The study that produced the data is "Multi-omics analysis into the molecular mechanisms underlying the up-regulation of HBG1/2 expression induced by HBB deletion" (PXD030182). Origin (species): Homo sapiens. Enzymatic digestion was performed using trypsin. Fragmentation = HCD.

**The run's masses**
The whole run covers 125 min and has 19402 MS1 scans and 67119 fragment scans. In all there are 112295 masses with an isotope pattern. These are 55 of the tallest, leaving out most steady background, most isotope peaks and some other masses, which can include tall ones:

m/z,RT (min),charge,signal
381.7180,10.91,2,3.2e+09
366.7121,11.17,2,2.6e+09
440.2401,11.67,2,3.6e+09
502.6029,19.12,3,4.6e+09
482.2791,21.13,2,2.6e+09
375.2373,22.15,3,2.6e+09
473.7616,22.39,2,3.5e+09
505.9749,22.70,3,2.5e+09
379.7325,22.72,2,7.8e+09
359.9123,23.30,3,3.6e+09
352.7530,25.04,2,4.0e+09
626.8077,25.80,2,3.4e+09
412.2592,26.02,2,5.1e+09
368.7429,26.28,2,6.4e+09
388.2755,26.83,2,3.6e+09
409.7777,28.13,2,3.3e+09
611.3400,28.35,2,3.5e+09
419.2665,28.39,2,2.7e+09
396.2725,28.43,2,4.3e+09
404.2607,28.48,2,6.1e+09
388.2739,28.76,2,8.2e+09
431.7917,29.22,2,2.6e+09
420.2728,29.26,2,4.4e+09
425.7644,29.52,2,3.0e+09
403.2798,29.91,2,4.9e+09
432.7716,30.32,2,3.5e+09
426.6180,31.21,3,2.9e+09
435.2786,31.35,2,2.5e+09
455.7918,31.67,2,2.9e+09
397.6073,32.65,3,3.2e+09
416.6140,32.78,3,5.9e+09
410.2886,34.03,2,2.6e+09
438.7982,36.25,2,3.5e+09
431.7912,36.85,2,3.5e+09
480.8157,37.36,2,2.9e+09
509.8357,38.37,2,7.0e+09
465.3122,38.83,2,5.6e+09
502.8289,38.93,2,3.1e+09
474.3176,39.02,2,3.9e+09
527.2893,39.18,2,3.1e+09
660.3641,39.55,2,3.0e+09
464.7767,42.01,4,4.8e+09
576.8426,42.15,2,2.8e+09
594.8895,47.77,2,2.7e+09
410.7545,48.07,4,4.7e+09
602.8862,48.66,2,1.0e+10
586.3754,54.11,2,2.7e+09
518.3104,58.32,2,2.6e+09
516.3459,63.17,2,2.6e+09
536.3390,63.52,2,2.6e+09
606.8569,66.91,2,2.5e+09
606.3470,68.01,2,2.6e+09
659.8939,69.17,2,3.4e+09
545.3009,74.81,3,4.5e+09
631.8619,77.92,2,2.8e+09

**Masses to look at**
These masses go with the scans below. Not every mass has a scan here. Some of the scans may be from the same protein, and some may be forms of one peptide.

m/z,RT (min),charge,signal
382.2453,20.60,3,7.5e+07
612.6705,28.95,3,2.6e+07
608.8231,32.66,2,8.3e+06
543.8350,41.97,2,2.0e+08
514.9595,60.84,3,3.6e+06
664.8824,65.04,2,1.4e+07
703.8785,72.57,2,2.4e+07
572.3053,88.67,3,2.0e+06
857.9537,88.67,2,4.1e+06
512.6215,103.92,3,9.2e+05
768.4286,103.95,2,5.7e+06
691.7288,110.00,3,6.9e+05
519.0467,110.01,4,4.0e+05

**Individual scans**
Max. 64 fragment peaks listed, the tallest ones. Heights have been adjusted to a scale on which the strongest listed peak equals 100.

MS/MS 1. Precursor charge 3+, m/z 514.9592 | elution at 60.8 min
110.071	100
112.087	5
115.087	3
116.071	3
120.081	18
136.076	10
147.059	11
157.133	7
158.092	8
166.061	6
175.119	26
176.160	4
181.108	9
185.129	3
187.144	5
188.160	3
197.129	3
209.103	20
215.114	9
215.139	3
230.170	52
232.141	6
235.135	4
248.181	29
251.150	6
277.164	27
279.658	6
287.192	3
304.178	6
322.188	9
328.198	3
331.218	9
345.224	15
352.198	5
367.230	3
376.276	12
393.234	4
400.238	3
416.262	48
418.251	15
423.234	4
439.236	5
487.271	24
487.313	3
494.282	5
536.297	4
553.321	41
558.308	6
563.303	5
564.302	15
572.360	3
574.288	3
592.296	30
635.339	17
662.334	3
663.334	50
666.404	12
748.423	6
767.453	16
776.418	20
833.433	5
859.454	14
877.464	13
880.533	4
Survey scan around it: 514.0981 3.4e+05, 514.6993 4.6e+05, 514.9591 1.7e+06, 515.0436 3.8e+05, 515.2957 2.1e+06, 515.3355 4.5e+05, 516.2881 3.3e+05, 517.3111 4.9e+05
Peak identities: 175.119 -> y1 | 232.141 -> y2 | 345.224 -> y3 | 416.262 -> y4 | 553.321 -> y5 | 277.164 -> y5++ | 666.404 -> y6 | 767.453 -> y7 | 880.533 -> y8 | 331.218 -> b1 | 418.251 -> b2 | 592.296 -> b3 | 663.334 -> b4 | 776.418 -> b5 | 877.464 -> b6 | 158.092 -> y1-NH3 | 215.114 -> y2-NH3 | 328.198 -> y3-NH3 | 536.297 -> y5-NH3 | 400.238 -> b2-H2O | 574.288 -> b3-H2O | 859.454 -> b6-H2O | 635.339 -> a4 | 748.423 -> a5 | 157.133 -> int(AL-CO) | 181.108 -> int(HA-CO) | 185.129 -> int(AL) | 187.144 -> int(LT-CO) | 197.129 -> int(LT-H2O) | 209.103 -> int(HA) | 215.139 -> int(LT) | 251.150 -> int(IH) | 322.188 -> int(IHA) | 352.198 -> int(TIH) | 423.234 -> int(TIHA) | 110.071 -> immonium H | 112.087 -> immonium R-NH3 | 230.170 -> cleaved tag
Sequences that fit:
#1 [+229.1629]-TSC[+71.0371]ALTIHAIGR, probable, 90%
From: Proteasome adapter and scaffold protein ECM29 (ECPAS, Q5VYK3)

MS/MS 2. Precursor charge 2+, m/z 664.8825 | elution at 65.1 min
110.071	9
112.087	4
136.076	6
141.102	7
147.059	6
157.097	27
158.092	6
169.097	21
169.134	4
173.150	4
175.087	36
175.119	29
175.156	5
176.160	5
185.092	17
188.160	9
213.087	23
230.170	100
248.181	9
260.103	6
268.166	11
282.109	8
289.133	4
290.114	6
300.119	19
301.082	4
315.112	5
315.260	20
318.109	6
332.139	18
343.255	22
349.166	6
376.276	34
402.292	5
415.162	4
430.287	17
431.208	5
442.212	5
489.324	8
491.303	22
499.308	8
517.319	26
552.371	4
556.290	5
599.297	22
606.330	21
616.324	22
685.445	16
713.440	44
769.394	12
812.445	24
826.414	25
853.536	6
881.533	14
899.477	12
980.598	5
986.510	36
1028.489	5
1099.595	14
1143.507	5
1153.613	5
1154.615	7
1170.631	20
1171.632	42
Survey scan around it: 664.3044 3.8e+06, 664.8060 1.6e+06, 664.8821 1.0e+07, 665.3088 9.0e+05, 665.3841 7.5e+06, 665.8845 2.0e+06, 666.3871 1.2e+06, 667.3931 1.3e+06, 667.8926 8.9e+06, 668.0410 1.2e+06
Peak identities: 175.119 -> y1 | 349.166 -> y2 | 616.324 -> y5 | 812.445 -> y7 | 899.477 -> y8 | 986.510 -> y9 | 343.255 -> b1 | 430.287 -> b2 | 517.319 -> b3 | 713.440 -> b5 | 881.533 -> b7 | 980.598 -> b8 | 158.092 -> y1-NH3 | 332.139 -> y2-NH3 | 431.208 -> y3-NH3 | 599.297 -> y5-NH3 | 499.308 -> b3-H2O | 315.260 -> a1 | 402.292 -> a2 | 489.324 -> a3 | 685.445 -> a5 | 853.536 -> a7 | 268.166 -> int(VPA) | 442.212 -> int(PAVC[+71.0371]) | 112.087 -> immonium R-NH3 | 230.170 -> cleaved tag
Sequences that fit:
#1 [+229.1629]-LSSPVPAVC[+71.0371]R, probable, 90%
From: Ribonuclease H2 subunit A (RNASEH2A, O75792)

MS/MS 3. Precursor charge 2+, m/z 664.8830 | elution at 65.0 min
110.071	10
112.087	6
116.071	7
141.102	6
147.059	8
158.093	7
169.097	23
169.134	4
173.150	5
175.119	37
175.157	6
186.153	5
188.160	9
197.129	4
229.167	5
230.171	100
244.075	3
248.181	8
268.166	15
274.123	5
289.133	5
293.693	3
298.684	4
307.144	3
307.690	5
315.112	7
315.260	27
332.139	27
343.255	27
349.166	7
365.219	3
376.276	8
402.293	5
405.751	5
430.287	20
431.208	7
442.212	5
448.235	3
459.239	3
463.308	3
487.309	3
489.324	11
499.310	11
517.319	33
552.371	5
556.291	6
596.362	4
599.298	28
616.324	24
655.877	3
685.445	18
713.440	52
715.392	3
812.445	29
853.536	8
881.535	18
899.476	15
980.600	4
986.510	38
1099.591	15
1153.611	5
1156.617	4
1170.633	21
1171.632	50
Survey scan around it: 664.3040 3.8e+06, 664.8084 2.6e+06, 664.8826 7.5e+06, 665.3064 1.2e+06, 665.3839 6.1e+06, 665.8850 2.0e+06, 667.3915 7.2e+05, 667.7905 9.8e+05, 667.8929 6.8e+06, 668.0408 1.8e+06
The same precursor as scan 2 and at about the same time. The peaks in common include scan 2's b7, b8, y1, y2, y5, y7, y8 and y9.
Peak identities: 175.119 -> y1 | 349.166 -> y2 | 448.235 -> y3 | 616.324 -> y5 | 715.392 -> y6 | 812.445 -> y7 | 899.476 -> y8 | 986.510 -> y9 | 343.255 -> b1 | 430.287 -> b2 | 517.319 -> b3 | 713.440 -> b5 | 881.535 -> b7 | 980.600 -> b8 | 158.093 -> y1-NH3 | 332.139 -> y2-NH3 | 431.208 -> y3-NH3 | 599.298 -> y5-NH3 | 499.310 -> b3-H2O | 596.362 -> b4-H2O | 315.260 -> a1 | 402.293 -> a2 | 489.324 -> a3 | 685.445 -> a5 | 853.536 -> a7 | 655.877 -> precursor-H2O++ | 141.102 -> int(PA-CO) | 169.097 -> int(PA) | 169.134 -> int(PV-CO) | 197.129 -> int(PV) | 268.166 -> int(VPA) | 274.123 -> int(VC[+71.0371]) | 365.219 -> int(PVPA) | 442.212 -> int(PAVC[+71.0371]) | 112.087 -> immonium R-NH3 | 230.171 -> cleaved tag
Sequences that fit:
#1 [+229.1629]-LSSPVPAVC[+71.0371]R, probable, 90%
From: Ribonuclease H2 subunit A (RNASEH2A, O75792)

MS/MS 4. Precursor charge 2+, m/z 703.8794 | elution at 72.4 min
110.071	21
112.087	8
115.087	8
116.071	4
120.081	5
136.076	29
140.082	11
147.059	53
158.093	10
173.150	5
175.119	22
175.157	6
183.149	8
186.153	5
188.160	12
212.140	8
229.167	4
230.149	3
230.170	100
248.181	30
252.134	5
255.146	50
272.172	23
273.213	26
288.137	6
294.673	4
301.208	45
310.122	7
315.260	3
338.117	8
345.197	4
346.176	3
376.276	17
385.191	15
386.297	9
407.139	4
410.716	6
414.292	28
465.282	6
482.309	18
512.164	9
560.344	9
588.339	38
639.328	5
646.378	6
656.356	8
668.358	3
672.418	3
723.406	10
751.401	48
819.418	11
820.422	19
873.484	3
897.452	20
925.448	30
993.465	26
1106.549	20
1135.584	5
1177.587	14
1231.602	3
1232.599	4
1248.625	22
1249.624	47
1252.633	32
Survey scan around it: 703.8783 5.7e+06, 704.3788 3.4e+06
Peak identities: 175.119 -> y1 | 272.172 -> y2 | 482.309 -> y4 | 656.356 -> y5 | 819.418 -> y6 | 993.465 -> y7 | 1106.549 -> y8 | 301.208 -> b1 | 414.292 -> b2 | 588.339 -> b3 | 751.401 -> b4 | 925.448 -> b5 | 1135.584 -> b7 | 158.093 -> y1-NH3 | 255.146 -> y2-NH3 | 465.282 -> y4-NH3 | 639.328 -> y5-NH3 | 273.213 -> a1 | 386.297 -> a2 | 560.344 -> a3 | 723.406 -> a4 | 897.452 -> a5 | 288.137 -> int(IC[+71.0371]) | 310.122 -> int(C[+71.0371]Y-CO) | 338.117 -> int(C[+71.0371]Y) | 385.191 -> int(C[+71.0371]PL) | 512.164 -> int(C[+71.0371]YC[+71.0371]) | 112.087 -> immonium R-NH3 | 136.076 -> immonium Y | 230.170 -> cleaved tag
Sequences that fit:
#1 [+229.1629]-AIC[+71.0371]YC[+71.0371]PLPR, probable, 90%
From: Ribonuclease H2 subunit A (RNASEH2A, O75792)

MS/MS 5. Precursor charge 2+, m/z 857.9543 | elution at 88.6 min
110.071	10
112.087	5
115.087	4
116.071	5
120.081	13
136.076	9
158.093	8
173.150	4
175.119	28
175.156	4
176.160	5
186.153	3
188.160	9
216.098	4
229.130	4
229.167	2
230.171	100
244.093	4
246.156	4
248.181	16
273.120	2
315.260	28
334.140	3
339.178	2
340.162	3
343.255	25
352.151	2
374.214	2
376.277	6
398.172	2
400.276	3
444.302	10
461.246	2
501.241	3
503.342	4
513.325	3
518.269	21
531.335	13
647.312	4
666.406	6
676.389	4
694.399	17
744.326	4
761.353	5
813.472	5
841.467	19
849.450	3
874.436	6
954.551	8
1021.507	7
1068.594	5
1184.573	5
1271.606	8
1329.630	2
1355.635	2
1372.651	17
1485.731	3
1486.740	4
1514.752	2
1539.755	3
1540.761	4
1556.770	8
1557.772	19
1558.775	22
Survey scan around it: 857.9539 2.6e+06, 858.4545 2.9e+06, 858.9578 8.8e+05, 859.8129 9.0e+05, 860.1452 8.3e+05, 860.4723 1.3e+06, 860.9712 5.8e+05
Peak identities: 175.119 -> y1 | 246.156 -> y2 | 374.214 -> y3 | 461.246 -> y4 | 518.269 -> y5 | 647.312 -> y6 | 761.353 -> y7 | 874.436 -> y8 | 1021.507 -> y9 | 1184.573 -> y10 | 1271.606 -> y11 | 1372.651 -> y12 | 343.255 -> b1 | 444.302 -> b2 | 531.335 -> b3 | 694.399 -> b4 | 841.467 -> b5 | 954.551 -> b6 | 1068.594 -> b7 | 158.093 -> y1-NH3 | 229.130 -> y2-NH3 | 501.241 -> y5-NH3 | 744.326 -> y7-NH3 | 1355.635 -> y12-NH3 | 513.325 -> b3-H2O | 676.389 -> b4-H2O | 315.260 -> a1 | 503.342 -> a3 | 666.406 -> a4 | 813.472 -> a5 | 216.098 -> int(SQ) | 244.093 -> int(NE) | 273.120 -> int(GSQ) | 334.140 -> int(TSY-H2O) | 352.151 -> int(TSY) | 398.172 -> int(SYF) | 112.087 -> immonium R-NH3 | 120.081 -> immonium F | 136.076 -> immonium Y | 230.171 -> cleaved tag
Sequences that fit:
#1 (tmt)-ITSYFLNEGSQAR, secure, 99%
From: Ribonuclease H2 subunit A (RNASEH2A, O75792)

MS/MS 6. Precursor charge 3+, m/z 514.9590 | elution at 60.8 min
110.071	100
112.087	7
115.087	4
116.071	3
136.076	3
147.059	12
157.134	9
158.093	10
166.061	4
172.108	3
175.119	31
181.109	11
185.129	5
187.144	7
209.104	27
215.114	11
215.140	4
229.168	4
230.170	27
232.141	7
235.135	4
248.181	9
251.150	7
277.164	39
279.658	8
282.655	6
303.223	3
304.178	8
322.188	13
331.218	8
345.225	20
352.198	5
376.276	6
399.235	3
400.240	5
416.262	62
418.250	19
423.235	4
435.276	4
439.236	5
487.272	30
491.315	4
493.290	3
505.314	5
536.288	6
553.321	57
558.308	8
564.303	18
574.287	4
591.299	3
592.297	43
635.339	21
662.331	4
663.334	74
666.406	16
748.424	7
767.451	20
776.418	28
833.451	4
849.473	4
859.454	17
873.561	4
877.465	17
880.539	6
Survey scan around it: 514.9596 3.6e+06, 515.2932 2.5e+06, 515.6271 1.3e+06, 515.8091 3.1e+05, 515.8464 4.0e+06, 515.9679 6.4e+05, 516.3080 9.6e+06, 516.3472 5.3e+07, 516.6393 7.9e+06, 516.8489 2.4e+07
The same precursor as scan 1 and at about the same time. Recurring here: that scan's y2, y3, y4, y5, y5++, y6, y7 and y8.
Peak identities: 175.119 -> y1 | 232.141 -> y2 | 345.225 -> y3 | 416.262 -> y4 | 553.321 -> y5 | 277.164 -> y5++ | 666.406 -> y6 | 767.451 -> y7 | 880.539 -> y8 | 331.218 -> b1 | 418.250 -> b2 | 592.297 -> b3 | 663.334 -> b4 | 776.418 -> b5 | 877.465 -> b6 | 564.303 -> b8++ | 158.093 -> y1-NH3 | 215.114 -> y2-NH3 | 399.235 -> y4-NH3 | 400.240 -> b2-H2O | 574.287 -> b3-H2O | 859.454 -> b6-H2O | 303.223 -> a1 | 635.339 -> a4 | 748.424 -> a5 | 849.473 -> a6 | 157.134 -> int(AL-CO) | 181.109 -> int(HA-CO) | 185.129 -> int(AL) | 187.144 -> int(LT-CO) | 209.104 -> int(HA) | 215.140 -> int(LT) | 251.150 -> int(IH) | 322.188 -> int(IHA) | 352.198 -> int(TIH) | 423.235 -> int(TIHA) | 110.071 -> immonium H | 112.087 -> immonium R-NH3 | 230.170 -> cleaved tag
Sequences that fit:
#1 [+229.1629]-TSC[+71.0371]ALTIHAIGR, probable, 90%
From: Proteasome adapter and scaffold protein ECM29 (ECPAS, Q5VYK3)

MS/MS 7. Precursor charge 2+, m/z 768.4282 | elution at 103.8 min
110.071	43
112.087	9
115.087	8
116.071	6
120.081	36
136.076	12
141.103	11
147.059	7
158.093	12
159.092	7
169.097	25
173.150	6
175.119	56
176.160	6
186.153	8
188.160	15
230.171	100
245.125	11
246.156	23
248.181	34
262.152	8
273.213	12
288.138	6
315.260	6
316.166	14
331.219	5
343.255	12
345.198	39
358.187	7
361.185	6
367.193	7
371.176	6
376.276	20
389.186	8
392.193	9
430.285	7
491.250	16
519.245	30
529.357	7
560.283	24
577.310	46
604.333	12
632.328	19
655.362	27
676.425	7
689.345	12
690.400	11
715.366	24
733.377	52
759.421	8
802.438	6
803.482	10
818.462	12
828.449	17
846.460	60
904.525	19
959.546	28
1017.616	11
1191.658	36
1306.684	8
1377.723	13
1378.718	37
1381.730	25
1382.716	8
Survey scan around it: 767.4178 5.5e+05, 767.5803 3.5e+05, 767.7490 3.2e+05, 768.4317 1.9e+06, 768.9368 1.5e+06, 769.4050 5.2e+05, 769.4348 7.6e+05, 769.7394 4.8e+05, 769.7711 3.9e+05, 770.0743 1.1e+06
Peak identities: 175.119 -> y1 | 262.152 -> y2 | 577.310 -> y5 | 690.400 -> y6 | 803.482 -> y7 | 904.525 -> y8 | 1017.616 -> y9 | 1191.658 -> y10 | 345.198 -> b1 | 519.245 -> b2 | 632.328 -> b3 | 733.377 -> b4 | 846.460 -> b5 | 959.546 -> b6 | 158.093 -> y1-NH3 | 245.125 -> y2-NH3 | 392.193 -> y3-NH3 | 560.283 -> y5-NH3 | 715.366 -> b4-H2O | 828.449 -> b5-H2O | 491.250 -> a2 | 604.333 -> a3 | 818.462 -> a5 | 759.421 -> precursor-H2O++ | 141.103 -> int(PA-CO) | 169.097 -> int(PA) | 288.138 -> int(C[+71.0371]L) | 316.166 -> int(PAF) | 371.176 -> int(C[+71.0371]LT-H2O) | 389.186 -> int(C[+71.0371]LT) | 112.087 -> immonium R-NH3 | 120.081 -> immonium F | 230.171 -> cleaved tag
Sequences that fit:
#1 [+229.1629]-DC[+71.0371]LTLIPAFSR, probable, 90%
From: NADPH-dependent diflavin oxidoreductase 1 (NDOR1, Q9UHB4)

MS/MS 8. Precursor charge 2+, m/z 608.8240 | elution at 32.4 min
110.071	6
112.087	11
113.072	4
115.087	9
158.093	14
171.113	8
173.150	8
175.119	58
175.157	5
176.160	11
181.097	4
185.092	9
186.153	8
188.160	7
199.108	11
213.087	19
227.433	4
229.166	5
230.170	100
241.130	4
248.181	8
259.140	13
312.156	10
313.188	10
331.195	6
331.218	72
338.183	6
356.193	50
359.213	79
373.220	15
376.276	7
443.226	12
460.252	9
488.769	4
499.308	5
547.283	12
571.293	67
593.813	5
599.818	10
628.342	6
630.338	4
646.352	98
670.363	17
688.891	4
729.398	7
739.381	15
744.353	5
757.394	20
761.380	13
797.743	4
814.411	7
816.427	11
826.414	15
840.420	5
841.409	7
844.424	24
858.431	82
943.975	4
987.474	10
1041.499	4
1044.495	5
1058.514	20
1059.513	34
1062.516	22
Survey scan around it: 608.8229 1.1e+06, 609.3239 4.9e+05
Peak identities: 175.119 -> y1 | 373.220 -> y3 | 460.252 -> y4 | 547.283 -> y5 | 646.352 -> y6 | 761.380 -> y7 | 858.431 -> y8 | 359.213 -> b1 | 571.293 -> b3 | 670.363 -> b4 | 757.394 -> b5 | 844.424 -> b6 | 158.093 -> y1-NH3 | 259.140 -> y2-NH3 | 356.193 -> y3-NH3 | 443.226 -> y4-NH3 | 628.342 -> y6-H2O | 744.353 -> y7-NH3 | 840.420 -> y8-H2O | 841.409 -> y8-NH3 | 739.381 -> b5-H2O | 826.414 -> b6-H2O | 331.218 -> a1 | 729.398 -> a5 | 816.427 -> a6 | 599.818 -> precursor-H2O++ | 171.113 -> int(PT-CO) | 181.097 -> int(PT-H2O) | 185.092 -> int(SP) | 199.108 -> int(PT) | 213.087 -> int(PD) | 312.156 -> int(PDV) | 112.087 -> immonium R-NH3 | 230.170 -> cleaved tag
Sequences that fit:
#1 (tmt)-EPDVSSPTR, secure, 99%
From: NADPH-dependent diflavin oxidoreductase 1 (NDOR1, Q9UHB4)

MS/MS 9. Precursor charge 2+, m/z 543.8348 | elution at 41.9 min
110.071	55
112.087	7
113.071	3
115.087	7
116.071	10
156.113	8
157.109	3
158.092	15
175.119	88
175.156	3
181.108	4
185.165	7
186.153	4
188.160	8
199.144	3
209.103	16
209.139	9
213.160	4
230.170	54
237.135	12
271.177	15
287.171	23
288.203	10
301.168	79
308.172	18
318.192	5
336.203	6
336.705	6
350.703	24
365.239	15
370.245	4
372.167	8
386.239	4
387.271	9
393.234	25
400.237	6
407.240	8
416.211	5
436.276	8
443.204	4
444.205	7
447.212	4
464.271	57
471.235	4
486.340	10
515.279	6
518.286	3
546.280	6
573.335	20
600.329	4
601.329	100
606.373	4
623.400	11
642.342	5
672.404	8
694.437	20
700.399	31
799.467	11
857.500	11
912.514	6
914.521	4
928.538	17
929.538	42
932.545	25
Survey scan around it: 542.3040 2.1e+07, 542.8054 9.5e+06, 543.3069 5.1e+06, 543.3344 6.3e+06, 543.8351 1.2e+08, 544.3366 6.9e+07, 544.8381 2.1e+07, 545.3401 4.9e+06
Peak identities: 175.119 -> y1 | 288.203 -> y2 | 387.271 -> y3 | 486.340 -> y4 | 623.400 -> y5 | 694.437 -> y6 | 393.234 -> b1 | 464.271 -> b2 | 601.329 -> b3 | 700.399 -> b4 | 350.703 -> b4++ | 799.467 -> b5 | 400.237 -> b5++ | 157.109 -> y1-H2O | 158.092 -> y1-NH3 | 271.177 -> y2-NH3 | 370.245 -> y3-NH3 | 606.373 -> y5-NH3 | 365.239 -> a1 | 436.276 -> a2 | 573.335 -> a3 | 672.404 -> a4 | 181.108 -> int(AH-CO) | 185.165 -> int(VL-CO) | 199.144 -> int(VV) | 209.103 -> int(AH) | 209.139 -> int(HV-CO) | 213.160 -> int(VL) | 237.135 -> int(HV) | 308.172 -> int(AHV) | 336.203 -> int(HVV) | 407.240 -> int(AHVV) | 110.071 -> immonium H | 112.087 -> immonium R-NH3 | 230.170 -> cleaved tag
Sequences that fit:
#1 (tmt)-YAHVVLR, secure, 99%
From: Small ribosomal subunit protein uS13 (RPS18, P62269)

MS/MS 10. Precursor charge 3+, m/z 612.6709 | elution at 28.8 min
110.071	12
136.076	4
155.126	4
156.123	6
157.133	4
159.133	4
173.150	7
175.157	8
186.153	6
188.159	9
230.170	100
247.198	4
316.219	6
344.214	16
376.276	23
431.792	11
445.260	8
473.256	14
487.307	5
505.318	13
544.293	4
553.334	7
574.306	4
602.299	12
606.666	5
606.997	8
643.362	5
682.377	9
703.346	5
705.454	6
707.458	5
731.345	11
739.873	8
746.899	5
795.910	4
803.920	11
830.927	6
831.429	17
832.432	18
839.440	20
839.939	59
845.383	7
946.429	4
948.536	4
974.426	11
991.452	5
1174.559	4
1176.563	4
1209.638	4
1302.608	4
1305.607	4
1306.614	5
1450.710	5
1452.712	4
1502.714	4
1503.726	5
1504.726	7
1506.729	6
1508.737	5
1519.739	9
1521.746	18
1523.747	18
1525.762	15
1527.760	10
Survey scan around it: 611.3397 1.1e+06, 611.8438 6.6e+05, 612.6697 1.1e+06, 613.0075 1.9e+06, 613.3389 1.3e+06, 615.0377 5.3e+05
Peak identities: 376.276 -> y1 | 505.318 -> y2 | 431.792 -> y3++ | 553.334 -> y5++ | 682.377 -> y7++ | 746.899 -> y8++ | 344.214 -> b1 | 473.256 -> b2 | 602.299 -> b3 | 731.345 -> b4 | 845.383 -> b5 | 974.426 -> b6 | 487.307 -> y2-H2O | 316.219 -> a1 | 445.260 -> a2 | 574.306 -> a3 | 703.346 -> a4 | 946.429 -> a6 | 606.666 -> precursor-H2O+++ | 606.997 -> precursor-NH3+++ | 230.170 -> cleaved tag
Sequences that fit:
#1 (tmt)-NEEENEK(tmt)EK(tmt), secure, 99%
From: Proteasome adapter and scaffold protein ECM29 (ECPAS, Q5VYK3)

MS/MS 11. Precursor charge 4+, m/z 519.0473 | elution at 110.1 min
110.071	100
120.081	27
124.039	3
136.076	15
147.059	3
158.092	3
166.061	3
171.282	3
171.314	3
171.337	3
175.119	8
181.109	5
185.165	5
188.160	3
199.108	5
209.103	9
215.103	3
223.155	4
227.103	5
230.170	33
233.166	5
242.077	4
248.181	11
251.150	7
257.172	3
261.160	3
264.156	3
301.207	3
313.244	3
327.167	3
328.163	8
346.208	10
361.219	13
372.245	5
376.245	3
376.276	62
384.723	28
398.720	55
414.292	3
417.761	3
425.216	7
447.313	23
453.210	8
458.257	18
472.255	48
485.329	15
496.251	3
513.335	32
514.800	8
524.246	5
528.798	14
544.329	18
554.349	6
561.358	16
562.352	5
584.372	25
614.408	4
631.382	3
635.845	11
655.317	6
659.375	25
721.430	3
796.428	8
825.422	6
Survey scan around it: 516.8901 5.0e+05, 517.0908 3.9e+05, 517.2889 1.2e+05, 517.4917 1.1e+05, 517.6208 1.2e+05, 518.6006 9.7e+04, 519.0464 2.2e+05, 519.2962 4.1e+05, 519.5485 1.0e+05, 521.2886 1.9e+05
Peak identities: 376.276 -> y1 | 447.313 -> y2 | 561.358 -> y3 | 301.207 -> b1 | 372.245 -> b2 | 485.329 -> b3 | 659.375 -> b4 | 796.428 -> b5 | 398.720 -> b5++ | 472.255 -> b6++ | 528.798 -> b7++ | 635.845 -> b9++ | 544.329 -> y3-NH3 | 631.382 -> a4 | 215.103 -> int(VD) | 233.166 -> int(FI-CO) | 261.160 -> int(FI) | 110.071 -> immonium H | 120.081 -> immonium F | 230.170 -> cleaved tag
Sequences that fit:
#1 [+229.1629]-AALC[+71.0371]HFIVDELNAK[+229.1629], probable, 90%
From: Beta-soluble NSF attachment protein (NAPB, Q9H115)

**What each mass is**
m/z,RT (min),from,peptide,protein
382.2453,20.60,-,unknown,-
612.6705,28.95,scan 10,(tmt)-NEEENEK(tmt)EK(tmt),ECPAS
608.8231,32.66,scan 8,(tmt)-EPDVSSPTR,NDOR1
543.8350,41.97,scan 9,(tmt)-YAHVVLR,RPS18
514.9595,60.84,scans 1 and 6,[+229.1629]-TSC[+71.0371]ALTIHAIGR,ECPAS
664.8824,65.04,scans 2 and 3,[+229.1629]-LSSPVPAVC[+71.0371]R,RNASEH2A
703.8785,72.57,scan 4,[+229.1629]-AIC[+71.0371]YC[+71.0371]PLPR,RNASEH2A
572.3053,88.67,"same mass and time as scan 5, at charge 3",(tmt)-ITSYFLNEGSQAR,RNASEH2A
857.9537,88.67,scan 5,(tmt)-ITSYFLNEGSQAR,RNASEH2A
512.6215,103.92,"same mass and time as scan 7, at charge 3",[+229.1629]-DC[+71.0371]LTLIPAFSR,NDOR1
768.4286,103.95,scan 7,[+229.1629]-DC[+71.0371]LTLIPAFSR,NDOR1
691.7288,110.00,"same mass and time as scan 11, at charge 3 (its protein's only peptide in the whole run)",[+229.1629]-AALC[+71.0371]HFIVDELNAK[+229.1629],NAPB (rests on one peptide)
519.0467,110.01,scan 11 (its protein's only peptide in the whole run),[+229.1629]-AALC[+71.0371]HFIVDELNAK[+229.1629],NAPB (rests on one peptide)

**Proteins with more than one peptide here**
- Scans 1, 6 and 10: 2 peptides of Proteasome adapter and scaffold protein ECM29 (ECPAS, Q5VYK3). These scans cover residues 1457-1468 and 1677-1685 of its 1845 residues.
- Scans 2, 3, 4 and 5: 3 peptides of Ribonuclease H2 subunit A (RNASEH2A, O75792). These scans cover residues 16-25, 48-56 and 268-280 of its 299 residues.
- Scans 7 and 8: 2 peptides of NADPH-dependent diflavin oxidoreductase 1 (NDOR1, Q9UHB4). These scans cover residues 280-288 and 506-516 of its 597 residues.